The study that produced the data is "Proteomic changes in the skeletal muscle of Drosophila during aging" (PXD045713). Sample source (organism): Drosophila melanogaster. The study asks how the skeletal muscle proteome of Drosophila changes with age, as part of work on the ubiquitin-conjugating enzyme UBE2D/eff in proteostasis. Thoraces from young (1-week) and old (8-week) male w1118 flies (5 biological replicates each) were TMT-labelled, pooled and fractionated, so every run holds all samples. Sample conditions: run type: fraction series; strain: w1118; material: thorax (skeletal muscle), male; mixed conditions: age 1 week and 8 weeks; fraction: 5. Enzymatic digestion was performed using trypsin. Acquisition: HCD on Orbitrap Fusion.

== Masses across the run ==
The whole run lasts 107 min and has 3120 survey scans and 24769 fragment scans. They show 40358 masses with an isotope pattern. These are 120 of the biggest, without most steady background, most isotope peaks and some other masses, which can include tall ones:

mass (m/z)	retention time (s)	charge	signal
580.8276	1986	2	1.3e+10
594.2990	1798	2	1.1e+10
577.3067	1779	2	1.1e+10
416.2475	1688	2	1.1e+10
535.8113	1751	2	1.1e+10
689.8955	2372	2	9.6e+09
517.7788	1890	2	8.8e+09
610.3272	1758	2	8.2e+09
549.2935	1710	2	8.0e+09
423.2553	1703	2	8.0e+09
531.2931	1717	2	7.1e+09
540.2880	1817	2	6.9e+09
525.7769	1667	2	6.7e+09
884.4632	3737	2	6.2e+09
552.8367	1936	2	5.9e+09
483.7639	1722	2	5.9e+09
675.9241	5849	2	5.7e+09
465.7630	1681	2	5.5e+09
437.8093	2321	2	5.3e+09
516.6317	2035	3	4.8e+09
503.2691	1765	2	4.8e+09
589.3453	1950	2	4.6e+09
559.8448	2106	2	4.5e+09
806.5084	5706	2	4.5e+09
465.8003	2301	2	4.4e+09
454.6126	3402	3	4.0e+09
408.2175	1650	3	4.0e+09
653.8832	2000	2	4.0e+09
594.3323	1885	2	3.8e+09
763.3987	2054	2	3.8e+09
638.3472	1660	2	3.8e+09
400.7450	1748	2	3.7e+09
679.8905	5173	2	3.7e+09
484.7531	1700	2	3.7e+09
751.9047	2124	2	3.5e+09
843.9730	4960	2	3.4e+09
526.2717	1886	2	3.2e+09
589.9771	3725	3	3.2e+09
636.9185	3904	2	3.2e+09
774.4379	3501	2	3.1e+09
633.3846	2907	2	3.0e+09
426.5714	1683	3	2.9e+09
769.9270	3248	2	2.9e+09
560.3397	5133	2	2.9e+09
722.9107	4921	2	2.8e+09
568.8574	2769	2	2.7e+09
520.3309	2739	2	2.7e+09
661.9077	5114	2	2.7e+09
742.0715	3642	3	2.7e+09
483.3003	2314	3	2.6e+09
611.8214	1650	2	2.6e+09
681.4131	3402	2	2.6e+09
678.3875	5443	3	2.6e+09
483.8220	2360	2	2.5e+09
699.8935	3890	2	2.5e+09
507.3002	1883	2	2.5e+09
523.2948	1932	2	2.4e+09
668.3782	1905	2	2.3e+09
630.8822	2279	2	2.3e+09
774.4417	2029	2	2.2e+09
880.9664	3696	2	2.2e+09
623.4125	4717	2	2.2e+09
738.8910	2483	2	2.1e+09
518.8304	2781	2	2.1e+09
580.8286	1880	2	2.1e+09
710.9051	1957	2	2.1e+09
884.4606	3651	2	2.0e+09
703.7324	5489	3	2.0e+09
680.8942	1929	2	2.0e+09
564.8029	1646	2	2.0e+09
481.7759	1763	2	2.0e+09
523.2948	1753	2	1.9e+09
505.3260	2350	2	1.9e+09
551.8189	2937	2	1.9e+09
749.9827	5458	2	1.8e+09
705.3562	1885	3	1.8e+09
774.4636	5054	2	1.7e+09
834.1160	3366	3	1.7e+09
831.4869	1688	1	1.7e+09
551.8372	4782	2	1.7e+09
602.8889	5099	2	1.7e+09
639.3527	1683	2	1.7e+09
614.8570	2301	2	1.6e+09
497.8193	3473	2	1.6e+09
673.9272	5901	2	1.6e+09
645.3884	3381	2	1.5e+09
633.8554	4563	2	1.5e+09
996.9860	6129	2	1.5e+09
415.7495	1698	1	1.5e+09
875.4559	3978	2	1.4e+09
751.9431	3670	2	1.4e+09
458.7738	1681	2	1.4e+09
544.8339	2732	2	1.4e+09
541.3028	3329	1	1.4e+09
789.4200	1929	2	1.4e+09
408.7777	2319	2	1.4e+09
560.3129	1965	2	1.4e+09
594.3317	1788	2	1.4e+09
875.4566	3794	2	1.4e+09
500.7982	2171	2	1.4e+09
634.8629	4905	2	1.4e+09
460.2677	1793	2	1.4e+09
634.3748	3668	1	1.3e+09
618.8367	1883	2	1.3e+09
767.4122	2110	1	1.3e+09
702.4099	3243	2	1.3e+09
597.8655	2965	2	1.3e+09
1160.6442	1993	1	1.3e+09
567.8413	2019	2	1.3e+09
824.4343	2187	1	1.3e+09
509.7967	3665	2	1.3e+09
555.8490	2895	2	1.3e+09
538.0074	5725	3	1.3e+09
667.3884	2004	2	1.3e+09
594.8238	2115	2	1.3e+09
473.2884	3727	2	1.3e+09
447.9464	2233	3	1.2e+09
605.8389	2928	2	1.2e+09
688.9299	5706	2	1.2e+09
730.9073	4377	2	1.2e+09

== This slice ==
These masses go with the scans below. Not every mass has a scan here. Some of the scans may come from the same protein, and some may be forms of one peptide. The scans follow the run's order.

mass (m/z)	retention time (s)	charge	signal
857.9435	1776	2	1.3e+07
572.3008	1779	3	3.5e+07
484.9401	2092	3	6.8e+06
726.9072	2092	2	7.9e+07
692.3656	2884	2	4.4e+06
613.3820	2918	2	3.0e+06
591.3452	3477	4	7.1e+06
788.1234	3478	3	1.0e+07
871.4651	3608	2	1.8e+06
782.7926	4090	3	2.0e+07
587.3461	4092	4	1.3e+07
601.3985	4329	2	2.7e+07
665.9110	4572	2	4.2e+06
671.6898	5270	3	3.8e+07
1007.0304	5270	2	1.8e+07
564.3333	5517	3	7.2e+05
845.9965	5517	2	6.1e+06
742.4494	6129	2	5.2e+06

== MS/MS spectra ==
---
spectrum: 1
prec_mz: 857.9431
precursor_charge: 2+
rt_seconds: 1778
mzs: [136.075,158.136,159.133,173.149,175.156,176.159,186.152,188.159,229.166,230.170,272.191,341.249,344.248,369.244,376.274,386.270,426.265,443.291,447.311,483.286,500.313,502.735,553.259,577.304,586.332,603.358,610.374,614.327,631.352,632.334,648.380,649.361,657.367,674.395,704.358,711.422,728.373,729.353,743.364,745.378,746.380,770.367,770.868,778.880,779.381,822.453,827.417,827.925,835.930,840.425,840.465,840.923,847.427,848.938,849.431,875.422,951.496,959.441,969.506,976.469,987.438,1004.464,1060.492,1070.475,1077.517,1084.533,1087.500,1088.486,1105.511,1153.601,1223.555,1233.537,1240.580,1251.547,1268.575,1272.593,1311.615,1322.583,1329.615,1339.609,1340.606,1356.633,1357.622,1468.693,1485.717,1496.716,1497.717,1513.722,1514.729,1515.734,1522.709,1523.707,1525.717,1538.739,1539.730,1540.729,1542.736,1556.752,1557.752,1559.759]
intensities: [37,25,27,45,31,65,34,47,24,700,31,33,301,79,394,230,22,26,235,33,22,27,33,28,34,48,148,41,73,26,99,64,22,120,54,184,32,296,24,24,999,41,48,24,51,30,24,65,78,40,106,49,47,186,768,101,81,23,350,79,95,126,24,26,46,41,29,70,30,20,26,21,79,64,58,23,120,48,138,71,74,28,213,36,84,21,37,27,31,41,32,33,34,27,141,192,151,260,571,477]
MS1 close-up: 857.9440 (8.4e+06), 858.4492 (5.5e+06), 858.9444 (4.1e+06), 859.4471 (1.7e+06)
Top candidate: [TMT6plex]-RGGMDEETYAK[TMT6plex]
Estimated confidence: secure
Source protein: LD44221p (CG11005, Q8SX57)
Marked peaks: 376.274 is y1 | 447.311 is y2 | 610.374 is y3 | 711.422 is y4 | 840.465 is y5 | 969.506 is y6 | 1084.533 is y7 | 1272.593 is y9 | 1329.615 is y10 | 386.270 is b1 | 443.291 is b2 | 500.313 is b3 | 631.352 is b4 | 746.380 is b5 | 875.422 is b6 | 1004.464 is b7 | 502.735 is b7++ | 1105.511 is b8 | 553.259 is b8++ | 1268.575 is b9 | 1339.609 is b10 | 822.453 is y5-H2O | 951.496 is y6-H2O | 1311.615 is y10-H2O | 426.265 is b2-NH3 | 483.286 is b3-NH3 | 614.327 is b4-NH3 | 728.373 is b5-H2O | 729.353 is b5-NH3 | 987.438 is b7-NH3 | 1087.500 is b8-H2O | 1088.486 is b8-NH3 | 1251.547 is b9-NH3 | 1322.583 is b10-NH3 | 603.358 is a4 | 847.427 is a6 | 976.469 is a7 | 1077.517 is a8 | 1240.580 is a9 | 848.938 is prec-H2O++ | 849.431 is prec-NH3++ | 136.075 is imm(Y) | 230.170 is whole tag | 1340.606 is b10 13C

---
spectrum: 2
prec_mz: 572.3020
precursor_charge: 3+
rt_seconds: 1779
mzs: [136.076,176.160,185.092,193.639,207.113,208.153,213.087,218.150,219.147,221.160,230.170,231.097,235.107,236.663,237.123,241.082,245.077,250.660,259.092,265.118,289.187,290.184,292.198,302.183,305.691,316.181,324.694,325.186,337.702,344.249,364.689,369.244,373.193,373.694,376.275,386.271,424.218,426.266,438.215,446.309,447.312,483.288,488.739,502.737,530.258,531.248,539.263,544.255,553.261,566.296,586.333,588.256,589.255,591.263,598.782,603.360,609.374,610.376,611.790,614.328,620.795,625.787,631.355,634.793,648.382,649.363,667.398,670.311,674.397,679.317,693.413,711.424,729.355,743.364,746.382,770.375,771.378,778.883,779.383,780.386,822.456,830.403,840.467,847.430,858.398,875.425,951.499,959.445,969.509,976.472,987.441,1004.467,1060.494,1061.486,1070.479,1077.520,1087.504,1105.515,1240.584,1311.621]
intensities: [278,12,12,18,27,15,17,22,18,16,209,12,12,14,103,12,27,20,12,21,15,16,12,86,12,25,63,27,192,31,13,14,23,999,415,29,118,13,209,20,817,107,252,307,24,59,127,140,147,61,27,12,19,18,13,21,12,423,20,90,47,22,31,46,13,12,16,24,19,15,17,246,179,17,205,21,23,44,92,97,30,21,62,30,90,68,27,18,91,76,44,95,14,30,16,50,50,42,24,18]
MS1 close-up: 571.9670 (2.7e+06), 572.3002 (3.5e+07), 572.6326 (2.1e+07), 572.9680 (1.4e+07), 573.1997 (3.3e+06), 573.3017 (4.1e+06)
Same neutral mass as scan 1, in a different charge state and at about the same time. Shared peaks include scan 1's b8, b8++, y1, y2, y3, y4, y5 and y6.
Top candidate: [TMT6plex]-RGGMDEETYAK[TMT6plex]
Estimated confidence: probable
Source protein: LD44221p (CG11005, Q8SX57)
Marked peaks: 376.275 is y1 | 447.312 is y2 | 610.376 is y3 | 305.691 is y3++ | 711.424 is y4 | 840.467 is y5 | 969.509 is y6 | 386.271 is b1 | 193.639 is b1++ | 250.660 is b3++ | 631.355 is b4 | 316.181 is b4++ | 746.382 is b5 | 373.694 is b5++ | 875.425 is b6 | 438.215 is b6++ | 1004.467 is b7 | 502.737 is b7++ | 1105.515 is b8 | 553.261 is b8++ | 634.793 is b9++ | 670.311 is b10++ | 693.413 is y4-H2O | 822.456 is y5-H2O | 951.499 is y6-H2O | 426.266 is b2-NH3 | 483.288 is b3-NH3 | 614.328 is b4-NH3 | 729.355 is b5-NH3 | 364.689 is b5-H2O++ | 858.398 is b6-NH3 | 987.441 is b7-NH3 | 1087.504 is b8-H2O | 544.255 is b8-H2O++ | 625.787 is b9-H2O++ | 603.360 is a4 | 847.430 is a6 | 976.472 is a7 | 1077.520 is a8 | 566.296 is prec-H2O+++ | 207.113 is int. YA-CO | 213.087 is int. ET-H2O | 231.097 is int. ET | 235.107 is int. YA | 237.123 is int. TY-CO | 241.082 is int. EE-H2O | 245.077 is int. DE | 259.092 is int. EE | 265.118 is int. TY | 136.076 is imm(Y) | 230.170 is whole tag

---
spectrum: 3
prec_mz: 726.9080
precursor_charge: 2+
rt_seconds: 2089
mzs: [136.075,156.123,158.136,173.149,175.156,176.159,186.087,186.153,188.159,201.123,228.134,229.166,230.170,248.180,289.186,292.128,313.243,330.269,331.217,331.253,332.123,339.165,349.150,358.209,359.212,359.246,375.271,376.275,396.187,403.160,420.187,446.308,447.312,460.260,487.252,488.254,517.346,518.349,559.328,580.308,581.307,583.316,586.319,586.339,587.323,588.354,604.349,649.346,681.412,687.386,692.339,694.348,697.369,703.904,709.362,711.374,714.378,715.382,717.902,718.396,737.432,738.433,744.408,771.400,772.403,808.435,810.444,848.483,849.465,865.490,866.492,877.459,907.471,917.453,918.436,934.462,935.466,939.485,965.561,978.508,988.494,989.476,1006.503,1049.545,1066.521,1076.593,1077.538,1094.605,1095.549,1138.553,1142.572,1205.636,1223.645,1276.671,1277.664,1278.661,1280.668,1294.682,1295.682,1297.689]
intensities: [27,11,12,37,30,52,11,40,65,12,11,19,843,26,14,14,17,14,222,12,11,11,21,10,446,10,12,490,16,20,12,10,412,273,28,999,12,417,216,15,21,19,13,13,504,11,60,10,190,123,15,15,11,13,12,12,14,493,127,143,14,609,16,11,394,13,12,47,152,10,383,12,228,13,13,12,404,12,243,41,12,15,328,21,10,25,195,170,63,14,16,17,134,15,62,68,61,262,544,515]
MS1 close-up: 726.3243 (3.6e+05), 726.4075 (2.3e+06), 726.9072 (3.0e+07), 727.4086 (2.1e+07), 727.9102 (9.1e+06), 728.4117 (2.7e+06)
Top candidate: [TMT6plex]-EEVQGYAAK[TMT6plex]
Estimated confidence: secure
Source protein: AP-2 complex subunit alpha (AP-2alpha, P91926)
Marked peaks: 376.275 is y1 | 447.312 is y2 | 518.349 is y3 | 681.412 is y4 | 738.433 is y5 | 866.492 is y6 | 965.561 is y7 | 1094.605 is y8 | 359.212 is b1 | 488.254 is b2 | 587.323 is b3 | 715.382 is b4 | 772.403 is b5 | 935.466 is b6 | 1006.503 is b7 | 1077.538 is b8 | 359.246 is y1-NH3 | 849.465 is y6-NH3 | 1076.593 is y8-H2O | 697.369 is b4-H2O | 917.453 is b6-H2O | 918.436 is b6-NH3 | 988.494 is b7-H2O | 989.476 is b7-NH3 | 331.217 is a1 | 460.260 is a2 | 559.328 is a3 | 687.386 is a4 | 744.408 is a5 | 907.471 is a6 | 978.508 is a7 | 1049.545 is a8 | 717.902 is prec-H2O++ | 718.396 is prec-NH3++ | 186.087 is int. QG | 228.134 is int. VQ | 292.128 is int. GYA | 349.150 is int. QGY | 420.187 is int. QGYA | 136.075 is imm(Y) | 230.170 is whole tag

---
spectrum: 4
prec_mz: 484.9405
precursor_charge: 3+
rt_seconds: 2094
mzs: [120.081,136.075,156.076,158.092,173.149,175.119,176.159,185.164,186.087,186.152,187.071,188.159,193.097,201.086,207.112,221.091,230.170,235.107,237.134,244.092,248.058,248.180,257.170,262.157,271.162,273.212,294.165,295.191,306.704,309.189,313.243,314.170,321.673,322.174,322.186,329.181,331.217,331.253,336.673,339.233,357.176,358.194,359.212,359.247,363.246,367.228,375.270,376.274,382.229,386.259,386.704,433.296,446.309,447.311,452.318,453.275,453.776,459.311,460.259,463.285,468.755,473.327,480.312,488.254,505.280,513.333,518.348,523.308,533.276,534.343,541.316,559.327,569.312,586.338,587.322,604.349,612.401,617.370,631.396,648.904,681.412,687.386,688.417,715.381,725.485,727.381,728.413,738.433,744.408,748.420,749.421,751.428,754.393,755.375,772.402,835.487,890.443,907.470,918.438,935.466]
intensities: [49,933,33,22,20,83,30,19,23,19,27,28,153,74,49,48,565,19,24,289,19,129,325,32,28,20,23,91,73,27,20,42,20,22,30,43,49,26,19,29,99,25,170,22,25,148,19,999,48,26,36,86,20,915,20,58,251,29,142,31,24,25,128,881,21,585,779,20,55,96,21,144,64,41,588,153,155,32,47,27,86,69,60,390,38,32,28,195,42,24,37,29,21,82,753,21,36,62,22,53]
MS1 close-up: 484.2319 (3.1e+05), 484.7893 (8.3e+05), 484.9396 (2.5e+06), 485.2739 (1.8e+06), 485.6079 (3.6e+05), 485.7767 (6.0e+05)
The same neutral mass as scan 3, in a different charge state and at about the same time. The peaks in common include scan 3's b4, b5, b6, y1, y2, y3, y4 and y5.
Top candidate: [TMT6plex]-EEVQGYAAK[TMT6plex]
Estimated confidence: secure
Source protein: AP-2 complex subunit alpha (AP-2alpha, P91926)
Marked peaks: 376.274 is y1 | 447.311 is y2 | 518.348 is y3 | 681.412 is y4 | 738.433 is y5 | 359.212 is b1 | 488.254 is b2 | 587.322 is b3 | 715.381 is b4 | 772.402 is b5 | 935.466 is b6 | 359.247 is y1-NH3 | 569.312 is b3-H2O | 754.393 is b5-H2O | 755.375 is b5-NH3 | 918.438 is b6-NH3 | 331.217 is a1 | 460.259 is a2 | 559.327 is a3 | 687.386 is a4 | 744.408 is a5 | 907.470 is a6 | 158.092 is int. QG-CO | 186.087 is int. QG | 193.097 is int. GY-CO | 207.112 is int. YA-CO | 221.091 is int. GY | 235.107 is int. YA | 357.176 is int. EVQ | 136.075 is imm(Y) | 230.170 is whole tag

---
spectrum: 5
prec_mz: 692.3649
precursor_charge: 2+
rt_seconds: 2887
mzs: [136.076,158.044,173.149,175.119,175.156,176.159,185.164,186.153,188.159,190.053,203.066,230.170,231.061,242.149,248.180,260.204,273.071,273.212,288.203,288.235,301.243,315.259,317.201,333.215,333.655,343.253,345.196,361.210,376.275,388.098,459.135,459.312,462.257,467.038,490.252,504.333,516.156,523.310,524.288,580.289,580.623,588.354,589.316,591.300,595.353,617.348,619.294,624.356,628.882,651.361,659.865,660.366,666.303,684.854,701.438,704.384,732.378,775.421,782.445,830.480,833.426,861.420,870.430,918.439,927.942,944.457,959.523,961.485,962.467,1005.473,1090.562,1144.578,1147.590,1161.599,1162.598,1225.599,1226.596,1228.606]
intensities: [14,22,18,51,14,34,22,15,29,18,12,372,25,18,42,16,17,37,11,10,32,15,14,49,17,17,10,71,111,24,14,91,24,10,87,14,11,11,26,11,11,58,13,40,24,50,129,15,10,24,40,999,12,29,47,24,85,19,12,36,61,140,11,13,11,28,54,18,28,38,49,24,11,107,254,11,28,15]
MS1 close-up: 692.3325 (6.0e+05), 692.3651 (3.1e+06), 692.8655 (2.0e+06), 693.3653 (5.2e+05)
Top candidate: [TMT6plex]-MEELEM[Oxidation]K[TMT6plex]
Estimated confidence: secure
Source protein: GM09977p (anon-WO0172774.138, Q9VSC5)
Marked peaks: 376.275 is y1 | 523.310 is y2 | 361.210 is b1 | 490.252 is b2 | 619.294 is b3 | 732.378 is b4 | 861.420 is b5 | 459.312 is y2-CH4SO | 588.354 is y3-CH4SO | 701.438 is y4-CH4SO | 830.480 is y5-CH4SO | 959.523 is y6-CH4SO | 944.457 is b6-CH4SO | 333.215 is a1 | 462.257 is a2 | 591.300 is a3 | 704.384 is a4 | 833.426 is a5 | 660.366 is prec-CH4SO++ | 230.170 is whole tag

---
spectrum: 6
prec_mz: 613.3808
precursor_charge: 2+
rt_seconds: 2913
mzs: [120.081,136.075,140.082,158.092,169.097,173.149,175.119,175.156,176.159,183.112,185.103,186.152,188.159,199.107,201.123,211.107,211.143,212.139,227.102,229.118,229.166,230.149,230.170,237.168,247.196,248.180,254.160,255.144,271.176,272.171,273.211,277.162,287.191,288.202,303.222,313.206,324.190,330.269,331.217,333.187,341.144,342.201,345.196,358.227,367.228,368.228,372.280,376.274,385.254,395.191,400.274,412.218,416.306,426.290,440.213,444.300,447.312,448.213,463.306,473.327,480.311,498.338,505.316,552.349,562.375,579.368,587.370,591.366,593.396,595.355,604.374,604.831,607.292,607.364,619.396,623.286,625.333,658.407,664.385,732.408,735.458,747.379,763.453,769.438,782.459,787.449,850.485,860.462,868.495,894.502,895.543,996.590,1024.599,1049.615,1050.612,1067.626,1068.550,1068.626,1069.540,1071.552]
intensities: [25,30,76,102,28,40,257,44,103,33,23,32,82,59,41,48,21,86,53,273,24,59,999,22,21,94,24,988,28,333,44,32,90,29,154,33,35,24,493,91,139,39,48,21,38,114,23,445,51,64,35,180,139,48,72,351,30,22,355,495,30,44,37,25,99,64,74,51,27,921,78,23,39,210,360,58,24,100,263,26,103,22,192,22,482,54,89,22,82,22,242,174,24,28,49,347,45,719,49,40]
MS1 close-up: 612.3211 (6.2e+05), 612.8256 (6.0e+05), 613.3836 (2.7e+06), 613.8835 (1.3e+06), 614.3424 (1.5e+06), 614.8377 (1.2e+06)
Top candidate: [TMT6plex]-TIYGVSK[TMT6plex]
Estimated confidence: secure
Source protein: L-threonine 3-dehydrogenase, mitochondrial (Tdh, Q9VPE8)
Marked peaks: 376.274 is y1 | 463.306 is y2 | 562.375 is y3 | 619.396 is y4 | 782.459 is y5 | 895.543 is y6 | 331.217 is b1 | 444.300 is b2 | 607.364 is b3 | 664.385 is b4 | 763.453 is b5 | 850.485 is b6 | 426.290 is b2-H2O | 303.222 is a1 | 416.306 is a2 | 579.368 is a3 | 735.458 is a5 | 604.374 is prec-H2O++ | 136.075 is imm(Y) | 230.170 is whole tag
Probably co-isolated: [TMT6plex]-HLLWDTGR/2 at m/z 613.84, with 175.119 is y1 | 333.187 is y3 | 448.213 is y4 | 480.311 is b2 | 593.396 is b3 | 747.379 is y6 | 860.462 is y7 | 894.502 is b5

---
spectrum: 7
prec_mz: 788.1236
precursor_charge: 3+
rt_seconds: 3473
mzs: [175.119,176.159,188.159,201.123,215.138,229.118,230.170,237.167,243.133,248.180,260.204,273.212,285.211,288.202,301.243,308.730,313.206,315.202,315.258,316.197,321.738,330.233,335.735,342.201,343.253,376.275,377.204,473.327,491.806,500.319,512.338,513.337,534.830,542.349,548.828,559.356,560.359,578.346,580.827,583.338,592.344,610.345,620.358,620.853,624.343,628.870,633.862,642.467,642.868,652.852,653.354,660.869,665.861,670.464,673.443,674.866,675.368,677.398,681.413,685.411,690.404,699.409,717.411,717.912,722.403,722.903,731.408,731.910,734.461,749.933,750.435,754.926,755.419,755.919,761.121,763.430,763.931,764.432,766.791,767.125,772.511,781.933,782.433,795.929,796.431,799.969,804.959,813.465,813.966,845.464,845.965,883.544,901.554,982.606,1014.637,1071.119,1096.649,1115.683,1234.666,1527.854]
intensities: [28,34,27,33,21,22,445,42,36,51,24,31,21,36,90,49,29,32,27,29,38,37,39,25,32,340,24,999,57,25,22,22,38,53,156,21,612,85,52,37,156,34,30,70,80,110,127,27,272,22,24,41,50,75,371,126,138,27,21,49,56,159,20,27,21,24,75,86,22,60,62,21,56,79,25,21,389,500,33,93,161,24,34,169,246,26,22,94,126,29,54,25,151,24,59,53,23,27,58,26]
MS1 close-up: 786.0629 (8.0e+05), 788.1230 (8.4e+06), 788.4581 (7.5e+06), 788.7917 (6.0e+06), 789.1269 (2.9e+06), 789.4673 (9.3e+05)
Top candidate: [TMT6plex]-M[Oxidation]K[TMT6plex]PTNNSTLEVISPK[TMT6plex]
Estimated confidence: secure
Source protein: Inositol-3-phosphate synthase (Inos, O97477)
Marked peaks: 376.275 is y1 | 473.327 is y2 | 237.167 is y2++ | 560.359 is y3 | 673.443 is y4 | 772.511 is y5 | 901.554 is y6 | 1014.637 is y7 | 1115.683 is y8 | 377.204 is b1 | 734.461 is b2 | 580.827 is b6++ | 624.343 is b7++ | 674.866 is b8++ | 731.408 is b9++ | 795.929 is b10++ | 845.464 is b11++ | 542.349 is y3-H2O | 883.544 is y6-H2O | 670.464 is b2-CH4SO | 982.606 is b5-CH4SO | 1096.649 is b6-CH4SO | 665.861 is b8-H2O++ | 722.403 is b9-H2O++ | 766.791 is prec-CH4SO+++ | 342.201 is int. LEV | 230.170 is whole tag | 675.368 is b8++ 13C | 722.903 is b9-H2O++ 13C | 731.910 is b9++ 13C | 796.431 is b10++ 13C | 845.965 is b11++ 13C

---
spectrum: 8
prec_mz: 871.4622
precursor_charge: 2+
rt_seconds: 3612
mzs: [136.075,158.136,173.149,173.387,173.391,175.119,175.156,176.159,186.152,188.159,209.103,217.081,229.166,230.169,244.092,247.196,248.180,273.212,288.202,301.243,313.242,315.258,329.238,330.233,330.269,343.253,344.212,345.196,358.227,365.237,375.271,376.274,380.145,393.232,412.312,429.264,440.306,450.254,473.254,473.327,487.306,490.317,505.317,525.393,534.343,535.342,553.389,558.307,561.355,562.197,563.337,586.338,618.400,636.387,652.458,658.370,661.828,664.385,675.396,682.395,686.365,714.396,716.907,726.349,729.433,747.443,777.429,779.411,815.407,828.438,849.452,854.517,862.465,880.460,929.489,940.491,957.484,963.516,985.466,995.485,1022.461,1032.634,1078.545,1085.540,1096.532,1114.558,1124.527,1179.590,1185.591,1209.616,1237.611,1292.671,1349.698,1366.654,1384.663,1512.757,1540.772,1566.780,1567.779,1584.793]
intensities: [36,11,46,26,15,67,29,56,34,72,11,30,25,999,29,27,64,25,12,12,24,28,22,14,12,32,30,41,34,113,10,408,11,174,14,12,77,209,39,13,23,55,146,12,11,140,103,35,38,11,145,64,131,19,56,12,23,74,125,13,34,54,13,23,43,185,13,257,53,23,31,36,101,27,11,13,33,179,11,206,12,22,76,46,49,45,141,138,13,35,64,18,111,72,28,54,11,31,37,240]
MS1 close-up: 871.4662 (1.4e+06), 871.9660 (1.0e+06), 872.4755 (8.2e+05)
Top candidate: [TMT6plex]-YGITDTDELEK[TMT6plex]
Estimated confidence: secure
Source protein: IP02289p (Obp56f, Q7KE32)
Marked peaks: 376.274 is y1 | 505.317 is y2 | 618.400 is y3 | 747.443 is y4 | 862.465 is y5 | 963.516 is y6 | 1078.545 is y7 | 1179.590 is y8 | 1292.671 is y9 | 1349.698 is y10 | 393.232 is b1 | 450.254 is b2 | 563.337 is b3 | 664.385 is b4 | 779.411 is b5 | 880.460 is b6 | 995.485 is b7 | 1124.527 is b8 | 1237.611 is b9 | 1366.654 is b10 | 487.306 is y2-H2O | 729.433 is y4-H2O | 473.254 is y6-H2O++ | 365.237 is a1 | 535.342 is a3 | 636.387 is a4 | 1096.532 is a8 | 1209.616 is a9 | 217.081 is int. TD | 136.075 is imm(Y) | 230.169 is whole tag

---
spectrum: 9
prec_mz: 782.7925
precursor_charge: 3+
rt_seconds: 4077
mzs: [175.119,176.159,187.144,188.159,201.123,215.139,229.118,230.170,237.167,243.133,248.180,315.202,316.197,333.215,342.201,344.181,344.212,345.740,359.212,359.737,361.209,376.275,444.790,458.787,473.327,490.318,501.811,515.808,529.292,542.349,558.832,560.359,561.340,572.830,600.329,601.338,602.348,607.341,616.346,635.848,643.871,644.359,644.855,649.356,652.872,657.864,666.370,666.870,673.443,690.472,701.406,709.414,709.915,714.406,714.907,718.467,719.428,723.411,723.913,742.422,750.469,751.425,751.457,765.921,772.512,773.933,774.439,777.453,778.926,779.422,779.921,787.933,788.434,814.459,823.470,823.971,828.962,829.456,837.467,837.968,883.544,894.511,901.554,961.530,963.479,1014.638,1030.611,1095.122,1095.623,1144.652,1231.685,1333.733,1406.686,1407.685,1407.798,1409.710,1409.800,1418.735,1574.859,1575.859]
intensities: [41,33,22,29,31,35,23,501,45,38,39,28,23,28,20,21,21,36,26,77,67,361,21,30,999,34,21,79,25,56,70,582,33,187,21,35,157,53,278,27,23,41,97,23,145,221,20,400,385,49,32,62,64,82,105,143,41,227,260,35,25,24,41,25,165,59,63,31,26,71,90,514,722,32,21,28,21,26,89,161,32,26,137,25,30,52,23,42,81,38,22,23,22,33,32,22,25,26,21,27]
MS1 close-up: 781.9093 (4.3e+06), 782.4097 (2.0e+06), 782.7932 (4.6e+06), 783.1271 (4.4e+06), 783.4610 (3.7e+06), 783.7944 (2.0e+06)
Relative to scan 7, the neutral mass is about 15.99 Da lighter. Recurring here: scan 7's y1, y2, y2++, y3, y4, y5, y6 and y7. Shifted by that mass, divided by the ion's charge: that scan's b1 to 361.209, b2 to 718.467, b6++ to 572.830, b7++ to 616.346, b8++ to 666.870.
Top candidate: [TMT6plex]-MK[TMT6plex]PTNNSTLEVISPK[TMT6plex]
Estimated confidence: secure
Source protein: Inositol-3-phosphate synthase (Inos, O97477)
Marked peaks: 376.275 is y1 | 473.327 is y2 | 237.167 is y2++ | 560.359 is y3 | 673.443 is y4 | 772.512 is y5 | 901.554 is y6 | 1014.638 is y7 | 361.209 is b1 | 718.467 is b2 | 359.737 is b2++ | 458.787 is b4++ | 1030.611 is b5 | 515.808 is b5++ | 1144.652 is b6 | 572.830 is b6++ | 1231.685 is b7 | 616.346 is b7++ | 666.870 is b8++ | 723.411 is b9++ | 1574.859 is b10 | 787.933 is b10++ | 837.467 is b11++ | 542.349 is y3-H2O | 883.544 is y6-H2O | 607.341 is b7-H2O++ | 657.864 is b8-H2O++ | 714.406 is b9-H2O++ | 778.926 is b10-H2O++ | 779.422 is b10-NH3++ | 333.215 is a1 | 690.472 is a2 | 187.144 is int. TL-CO | 201.123 is int. IS | 215.139 is int. TL | 229.118 is int. EV | 243.133 is int. LE | 342.201 is int. LEV | 344.181 is int. TLE | 230.170 is whole tag | 714.907 is b9-H2O++ 13C | 723.913 is b9++ 13C | 779.921 is b10-NH3++ 13C | 788.434 is b10++ 13C | 837.968 is b11++ 13C | 1575.859 is b10 13C

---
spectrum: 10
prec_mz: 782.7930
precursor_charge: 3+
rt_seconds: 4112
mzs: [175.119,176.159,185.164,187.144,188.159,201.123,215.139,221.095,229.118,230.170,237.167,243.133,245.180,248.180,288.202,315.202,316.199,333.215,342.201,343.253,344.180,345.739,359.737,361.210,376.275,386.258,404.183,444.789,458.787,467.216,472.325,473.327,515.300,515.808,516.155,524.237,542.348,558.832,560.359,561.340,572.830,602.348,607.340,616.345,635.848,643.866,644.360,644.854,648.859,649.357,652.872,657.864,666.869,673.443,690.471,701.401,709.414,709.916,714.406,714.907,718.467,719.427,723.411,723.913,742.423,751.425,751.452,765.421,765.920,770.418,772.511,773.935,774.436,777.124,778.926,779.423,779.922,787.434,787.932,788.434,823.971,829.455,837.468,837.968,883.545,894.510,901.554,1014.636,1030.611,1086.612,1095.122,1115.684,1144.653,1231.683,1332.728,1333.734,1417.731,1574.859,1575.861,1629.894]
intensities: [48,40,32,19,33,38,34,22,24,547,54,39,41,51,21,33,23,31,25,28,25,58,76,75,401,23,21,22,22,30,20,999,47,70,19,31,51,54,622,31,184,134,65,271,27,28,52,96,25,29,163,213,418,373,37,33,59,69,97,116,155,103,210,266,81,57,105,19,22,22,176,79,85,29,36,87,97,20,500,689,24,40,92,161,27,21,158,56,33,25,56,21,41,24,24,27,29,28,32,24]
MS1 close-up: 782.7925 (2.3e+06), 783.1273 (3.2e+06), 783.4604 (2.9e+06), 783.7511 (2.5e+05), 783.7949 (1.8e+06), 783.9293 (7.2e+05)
The same precursor as scan 9. Shared peaks include that scan's y1, y2, y2++, y3, y4, y5, y6 and y7.
Top candidate: [TMT6plex]-MK[TMT6plex]PTNNSTLEVISPK[TMT6plex]
Estimated confidence: secure
Source protein: Inositol-3-phosphate synthase (Inos, O97477)
Marked peaks: 376.275 is y1 | 473.327 is y2 | 237.167 is y2++ | 560.359 is y3 | 673.443 is y4 | 772.511 is y5 | 901.554 is y6 | 1014.636 is y7 | 1115.684 is y8 | 361.210 is b1 | 718.467 is b2 | 359.737 is b2++ | 458.787 is b4++ | 1030.611 is b5 | 515.808 is b5++ | 1144.653 is b6 | 572.830 is b6++ | 1231.683 is b7 | 616.345 is b7++ | 1332.728 is b8 | 666.869 is b8++ | 723.411 is b9++ | 1574.859 is b10 | 787.932 is b10++ | 837.468 is b11++ | 542.348 is y3-H2O | 883.545 is y6-H2O | 607.340 is b7-H2O++ | 657.864 is b8-H2O++ | 714.406 is b9-H2O++ | 778.926 is b10-H2O++ | 779.423 is b10-NH3++ | 333.215 is a1 | 690.471 is a2 | 187.144 is int. TL-CO | 201.123 is int. IS | 215.139 is int. TL | 229.118 is int. EV | 243.133 is int. LE | 342.201 is int. LEV | 344.180 is int. TLE | 230.170 is whole tag | 714.907 is b9-H2O++ 13C | 723.913 is b9++ 13C | 779.922 is b10-NH3++ 13C | 788.434 is b10++ 13C | 837.968 is b11++ 13C | 1333.734 is b8 13C | 1575.861 is b10 13C

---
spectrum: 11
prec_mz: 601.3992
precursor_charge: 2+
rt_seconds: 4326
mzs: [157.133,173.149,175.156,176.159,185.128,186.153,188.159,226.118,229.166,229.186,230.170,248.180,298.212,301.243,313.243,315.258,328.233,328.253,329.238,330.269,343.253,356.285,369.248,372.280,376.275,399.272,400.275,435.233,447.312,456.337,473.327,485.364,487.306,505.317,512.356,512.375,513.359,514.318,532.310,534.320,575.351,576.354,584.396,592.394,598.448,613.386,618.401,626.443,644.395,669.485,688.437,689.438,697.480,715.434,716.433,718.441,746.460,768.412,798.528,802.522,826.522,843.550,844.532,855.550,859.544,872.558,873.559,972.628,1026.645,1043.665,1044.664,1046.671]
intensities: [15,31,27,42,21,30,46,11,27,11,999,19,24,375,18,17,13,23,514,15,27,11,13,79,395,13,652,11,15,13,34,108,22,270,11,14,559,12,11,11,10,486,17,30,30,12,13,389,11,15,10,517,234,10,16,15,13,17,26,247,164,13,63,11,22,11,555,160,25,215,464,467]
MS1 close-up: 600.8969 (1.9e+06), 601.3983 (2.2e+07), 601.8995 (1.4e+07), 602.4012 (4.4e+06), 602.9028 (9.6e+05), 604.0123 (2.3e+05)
Top candidate: [TMT6plex]-VAILAEK[TMT6plex]
Estimated confidence: favoured
Other candidates: [TMT6plex]-VALLAEK[TMT6plex] - outside chance
Source protein: AP-2 complex subunit alpha (AP-2alpha, P91926) (or a close relative)
Marked peaks, taking the likeliest candidate: 376.275 is y1 | 505.317 is y2 | 576.354 is y3 | 689.438 is y4 | 802.522 is y5 | 873.559 is y6 | 329.238 is b1 | 400.275 is b2 | 513.359 is b3 | 626.443 is b4 | 697.480 is b5 | 826.522 is b6 | 487.306 is y2-H2O | 855.550 is y6-H2O | 301.243 is a1 | 372.280 is a2 | 485.364 is a3 | 598.448 is a4 | 669.485 is a5 | 798.528 is a6 | 592.394 is prec-H2O++ | 157.133 is int. AI-CO | 185.128 is int. AI | 298.212 is int. AIL | 369.248 is int. AILA | 230.170 is whole tag

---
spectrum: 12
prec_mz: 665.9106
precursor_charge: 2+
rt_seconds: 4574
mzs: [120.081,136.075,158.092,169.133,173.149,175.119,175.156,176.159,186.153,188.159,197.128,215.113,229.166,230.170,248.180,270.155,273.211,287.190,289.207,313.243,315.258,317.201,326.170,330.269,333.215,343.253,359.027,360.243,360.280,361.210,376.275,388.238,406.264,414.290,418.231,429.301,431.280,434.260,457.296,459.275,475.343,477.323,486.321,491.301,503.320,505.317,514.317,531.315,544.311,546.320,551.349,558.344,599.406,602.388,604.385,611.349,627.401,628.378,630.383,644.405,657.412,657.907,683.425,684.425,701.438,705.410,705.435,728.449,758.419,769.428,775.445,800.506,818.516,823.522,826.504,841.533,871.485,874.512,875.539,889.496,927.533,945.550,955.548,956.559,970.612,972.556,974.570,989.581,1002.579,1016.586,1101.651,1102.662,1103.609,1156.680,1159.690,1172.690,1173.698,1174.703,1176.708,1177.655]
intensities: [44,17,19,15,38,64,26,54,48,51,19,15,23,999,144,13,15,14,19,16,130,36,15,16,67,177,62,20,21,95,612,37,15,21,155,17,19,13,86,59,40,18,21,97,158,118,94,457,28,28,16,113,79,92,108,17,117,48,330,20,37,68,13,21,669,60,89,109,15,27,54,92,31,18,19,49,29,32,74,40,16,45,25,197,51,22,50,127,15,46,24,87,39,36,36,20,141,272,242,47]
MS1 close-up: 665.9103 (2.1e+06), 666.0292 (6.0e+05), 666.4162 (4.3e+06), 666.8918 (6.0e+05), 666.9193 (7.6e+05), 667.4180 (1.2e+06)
Top candidate: [TMT6plex]-MGLVPVEK[TMT6plex]
Estimated confidence: secure
Source protein: LP22879p (CG15018, Q6NLM7)
Marked peaks: 376.275 is y1 | 505.317 is y2 | 604.385 is y3 | 701.438 is y4 | 800.506 is y5 | 457.296 is y6++ | 970.612 is y7 | 361.210 is b1 | 418.231 is b2 | 531.315 is b3 | 630.383 is b4 | 826.504 is b6 | 955.548 is b7 | 683.425 is y4-H2O | 333.215 is a1 | 503.320 is a3 | 602.388 is a4 | 326.170 is int. PVE | 230.170 is whole tag

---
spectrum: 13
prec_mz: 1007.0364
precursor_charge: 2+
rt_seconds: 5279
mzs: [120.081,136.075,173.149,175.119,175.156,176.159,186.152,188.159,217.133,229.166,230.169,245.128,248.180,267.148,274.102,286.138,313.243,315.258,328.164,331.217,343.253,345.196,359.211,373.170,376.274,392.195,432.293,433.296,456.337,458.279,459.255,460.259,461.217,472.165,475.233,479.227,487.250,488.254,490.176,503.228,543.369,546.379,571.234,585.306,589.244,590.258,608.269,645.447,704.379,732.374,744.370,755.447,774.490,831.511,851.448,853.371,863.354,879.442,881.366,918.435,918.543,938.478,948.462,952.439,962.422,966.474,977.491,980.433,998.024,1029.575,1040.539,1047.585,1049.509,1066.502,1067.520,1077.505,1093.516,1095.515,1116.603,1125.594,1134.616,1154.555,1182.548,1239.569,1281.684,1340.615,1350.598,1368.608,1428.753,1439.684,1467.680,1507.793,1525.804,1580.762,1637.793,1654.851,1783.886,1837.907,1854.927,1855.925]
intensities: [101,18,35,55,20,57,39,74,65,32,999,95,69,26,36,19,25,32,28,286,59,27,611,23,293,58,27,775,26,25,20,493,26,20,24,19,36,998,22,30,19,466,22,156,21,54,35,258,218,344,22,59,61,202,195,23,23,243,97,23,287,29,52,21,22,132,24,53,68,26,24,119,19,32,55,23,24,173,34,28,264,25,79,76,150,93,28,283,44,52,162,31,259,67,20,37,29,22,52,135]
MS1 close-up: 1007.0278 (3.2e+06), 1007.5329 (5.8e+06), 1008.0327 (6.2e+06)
Top candidate: [TMT6plex]-EEPFFSESGEVIGK[TMT6plex]
Estimated confidence: probable
Source protein: Serine protease inhibitor 77Ba (Spn77Ba, Q0E8C8)
Marked peaks: 376.274 is y1 | 433.296 is y2 | 546.379 is y3 | 645.447 is y4 | 774.490 is y5 | 831.511 is y6 | 918.543 is y7 | 1047.585 is y8 | 1134.616 is y9 | 1281.684 is y10 | 1428.753 is y11 | 1525.804 is y12 | 1654.851 is y13 | 359.211 is b1 | 488.254 is b2 | 585.306 is b3 | 732.374 is b4 | 879.442 is b5 | 966.474 is b6 | 1095.515 is b7 | 1182.548 is b8 | 1239.569 is b9 | 1368.608 is b10 | 1467.680 is b11 | 1580.762 is b12 | 1637.793 is b13 | 1029.575 is y8-H2O | 1116.603 is y9-H2O | 1507.793 is y12-H2O | 948.462 is b6-H2O | 1077.505 is b7-H2O | 1350.598 is b10-H2O | 331.217 is a1 | 460.259 is a2 | 704.379 is a4 | 851.448 is a5 | 938.478 is a6 | 1067.520 is a7 | 1154.555 is a8 | 1340.615 is a10 | 1439.684 is a11 | 998.024 is prec-H2O++ | 217.133 is int. PF-CO | 245.128 is int. PF | 274.102 is int. ESG | 286.138 is int. GEV | 373.170 is int. SGEV | 392.195 is int. PFF | 479.227 is int. PFFS | 608.269 is int. PFFSE | 120.081 is imm(F) | 230.169 is whole tag

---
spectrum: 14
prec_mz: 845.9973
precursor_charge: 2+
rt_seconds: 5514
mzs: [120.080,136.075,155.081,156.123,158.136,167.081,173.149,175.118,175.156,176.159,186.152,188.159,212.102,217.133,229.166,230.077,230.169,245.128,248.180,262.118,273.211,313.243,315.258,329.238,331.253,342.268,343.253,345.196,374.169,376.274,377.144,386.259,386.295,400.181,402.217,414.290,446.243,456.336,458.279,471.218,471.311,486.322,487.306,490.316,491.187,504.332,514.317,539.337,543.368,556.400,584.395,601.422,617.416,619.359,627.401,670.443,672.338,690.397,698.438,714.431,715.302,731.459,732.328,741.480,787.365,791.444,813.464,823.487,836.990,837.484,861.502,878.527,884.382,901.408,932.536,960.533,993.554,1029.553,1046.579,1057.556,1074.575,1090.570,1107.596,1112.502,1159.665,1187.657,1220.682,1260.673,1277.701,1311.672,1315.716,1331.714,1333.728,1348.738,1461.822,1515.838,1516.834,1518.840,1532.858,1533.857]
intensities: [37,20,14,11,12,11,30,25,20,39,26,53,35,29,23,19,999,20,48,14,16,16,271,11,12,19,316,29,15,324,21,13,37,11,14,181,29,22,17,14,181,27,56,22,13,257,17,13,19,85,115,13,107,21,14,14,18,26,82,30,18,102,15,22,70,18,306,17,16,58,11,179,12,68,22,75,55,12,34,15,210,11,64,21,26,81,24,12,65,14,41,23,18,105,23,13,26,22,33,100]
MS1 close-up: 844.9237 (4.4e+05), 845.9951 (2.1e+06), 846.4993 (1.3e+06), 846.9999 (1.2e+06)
Top candidate: [TMT6plex]-IAGLNDFNIQK[TMT6plex]
Estimated confidence: secure
Source protein: CG7953 protein (CG7953, A0APJ2)
Marked peaks: 376.274 is y1 | 504.332 is y2 | 617.416 is y3 | 731.459 is y4 | 878.527 is y5 | 993.554 is y6 | 1107.596 is y7 | 1220.682 is y8 | 1277.701 is y9 | 1348.738 is y10 | 343.253 is b1 | 414.290 is b2 | 471.311 is b3 | 584.395 is b4 | 698.438 is b5 | 813.464 is b6 | 960.533 is b7 | 1074.575 is b8 | 1187.657 is b9 | 1315.716 is b10 | 486.322 is y2-H2O | 487.306 is y2-NH3 | 714.431 is y4-NH3 | 861.502 is y5-NH3 | 1090.570 is y7-NH3 | 1260.673 is y9-NH3 | 1331.714 is y10-NH3 | 1057.556 is b8-NH3 | 315.258 is a1 | 386.295 is a2 | 556.400 is a4 | 670.443 is a5 | 932.536 is a7 | 1046.579 is a8 | 1159.665 is a9 | 836.990 is prec-H2O++ | 837.484 is prec-NH3++ | 230.077 is int. ND | 262.118 is int. FN | 377.144 is int. NDF | 400.181 is int. GLND | 491.187 is int. NDFN | 120.080 is imm(F) | 230.169 is whole tag

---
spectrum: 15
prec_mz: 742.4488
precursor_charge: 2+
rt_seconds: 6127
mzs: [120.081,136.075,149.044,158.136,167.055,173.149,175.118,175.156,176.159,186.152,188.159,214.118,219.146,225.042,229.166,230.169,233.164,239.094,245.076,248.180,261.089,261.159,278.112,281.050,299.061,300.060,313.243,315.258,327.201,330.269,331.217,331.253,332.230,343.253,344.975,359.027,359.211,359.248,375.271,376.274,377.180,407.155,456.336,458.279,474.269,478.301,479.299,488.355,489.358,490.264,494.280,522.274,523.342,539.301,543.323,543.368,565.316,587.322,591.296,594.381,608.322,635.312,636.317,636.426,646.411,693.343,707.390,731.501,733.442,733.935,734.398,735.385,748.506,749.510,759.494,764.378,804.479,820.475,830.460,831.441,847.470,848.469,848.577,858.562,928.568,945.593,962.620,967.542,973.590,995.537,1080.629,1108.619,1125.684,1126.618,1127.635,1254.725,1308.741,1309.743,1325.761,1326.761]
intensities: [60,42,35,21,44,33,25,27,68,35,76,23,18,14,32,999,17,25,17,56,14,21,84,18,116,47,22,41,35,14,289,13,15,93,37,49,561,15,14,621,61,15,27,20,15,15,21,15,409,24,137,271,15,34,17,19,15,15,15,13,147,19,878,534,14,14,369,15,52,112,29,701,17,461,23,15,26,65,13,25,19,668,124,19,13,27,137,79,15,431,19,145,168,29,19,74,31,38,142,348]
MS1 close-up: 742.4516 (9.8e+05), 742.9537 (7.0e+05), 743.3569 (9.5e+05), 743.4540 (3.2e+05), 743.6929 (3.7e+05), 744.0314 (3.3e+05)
Top candidate: [TMT6plex]-EYNVLFLK[TMT6plex]
Estimated confidence: secure
Source protein: Lachesin (Lac, Q24372)
Marked peaks: 376.274 is y1 | 489.358 is y2 | 636.426 is y3 | 749.510 is y4 | 848.577 is y5 | 962.620 is y6 | 1125.684 is y7 | 359.211 is b1 | 522.274 is b2 | 636.317 is b3 | 735.385 is b4 | 848.469 is b5 | 995.537 is b6 | 1108.619 is b7 | 359.248 is y1-NH3 | 731.501 is y4-H2O | 945.593 is y6-NH3 | 830.460 is b5-H2O | 831.441 is b5-NH3 | 331.217 is a1 | 494.280 is a2 | 608.322 is a3 | 707.390 is a4 | 820.475 is a5 | 967.542 is a6 | 1080.629 is a7 | 733.442 is prec-H2O++ | 733.935 is prec-NH3++ | 214.118 is int. NV | 233.164 is int. LF-CO | 261.159 is int. LF | 278.112 is int. YN | 327.201 is int. NVL | 377.180 is int. YNV | 474.269 is int. NVLF | 490.264 is int. YNVL | 120.081 is imm(F) | 136.075 is imm(Y) | 230.169 is whole tag

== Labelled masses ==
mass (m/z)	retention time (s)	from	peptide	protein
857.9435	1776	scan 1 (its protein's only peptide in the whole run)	[TMT6plex]-RGGMDEETYAK[TMT6plex]	LD44221p (Q8SX57) (rests on one peptide)
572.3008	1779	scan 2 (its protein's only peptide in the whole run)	[TMT6plex]-RGGMDEETYAK[TMT6plex]	LD44221p (Q8SX57) (rests on one peptide)
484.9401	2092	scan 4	[TMT6plex]-EEVQGYAAK[TMT6plex]	AP-2alpha
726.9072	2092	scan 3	[TMT6plex]-EEVQGYAAK[TMT6plex]	AP-2alpha
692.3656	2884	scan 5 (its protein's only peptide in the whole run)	[TMT6plex]-MEELEM[Oxidation]K[TMT6plex]	GM09977p (Q9VSC5) (rests on one peptide)
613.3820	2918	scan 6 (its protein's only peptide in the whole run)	[TMT6plex]-TIYGVSK[TMT6plex]	Tdh (rests on one peptide)
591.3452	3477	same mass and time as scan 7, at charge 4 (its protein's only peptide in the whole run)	[TMT6plex]-M[Oxidation]K[TMT6plex]PTNNSTLEVISPK[TMT6plex]	Inos (rests on one peptide)
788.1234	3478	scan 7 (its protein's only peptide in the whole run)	[TMT6plex]-M[Oxidation]K[TMT6plex]PTNNSTLEVISPK[TMT6plex]	Inos (rests on one peptide)
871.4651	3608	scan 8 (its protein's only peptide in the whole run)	[TMT6plex]-YGITDTDELEK[TMT6plex]	Obp56f (rests on one peptide)
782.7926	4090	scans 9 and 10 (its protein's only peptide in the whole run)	[TMT6plex]-MK[TMT6plex]PTNNSTLEVISPK[TMT6plex]	Inos (rests on one peptide)
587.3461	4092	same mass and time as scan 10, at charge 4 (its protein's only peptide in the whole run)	[TMT6plex]-MK[TMT6plex]PTNNSTLEVISPK[TMT6plex]	Inos (rests on one peptide)
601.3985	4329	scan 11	[TMT6plex]-VAILAEK[TMT6plex] (I or L uncertain)	AP-2alpha (or a close relative)
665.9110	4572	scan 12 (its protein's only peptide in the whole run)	[TMT6plex]-MGLVPVEK[TMT6plex]	LP22879p (Q6NLM7) (rests on one peptide)
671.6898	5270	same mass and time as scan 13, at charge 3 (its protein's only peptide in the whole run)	[TMT6plex]-EEPFFSESGEVIGK[TMT6plex]	Spn77Ba (rests on one peptide)
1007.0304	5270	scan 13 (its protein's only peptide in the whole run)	[TMT6plex]-EEPFFSESGEVIGK[TMT6plex]	Spn77Ba (rests on one peptide)
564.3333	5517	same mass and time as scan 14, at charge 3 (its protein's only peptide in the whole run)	[TMT6plex]-IAGLNDFNIQK[TMT6plex]	CG7953 protein (A0APJ2) (rests on one peptide)
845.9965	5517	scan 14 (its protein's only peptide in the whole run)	[TMT6plex]-IAGLNDFNIQK[TMT6plex]	CG7953 protein (A0APJ2) (rests on one peptide)
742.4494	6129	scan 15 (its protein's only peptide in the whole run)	[TMT6plex]-EYNVLFLK[TMT6plex]	Lac (rests on one peptide)

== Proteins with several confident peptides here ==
- Scans 3, 4 and 11: 2 peptides of AP-2 complex subunit alpha (AP-2alpha, P91926). These scans cover residues 428-434 and 473-481 of its 940 residues. 1 of the peptides could also come from a close relative.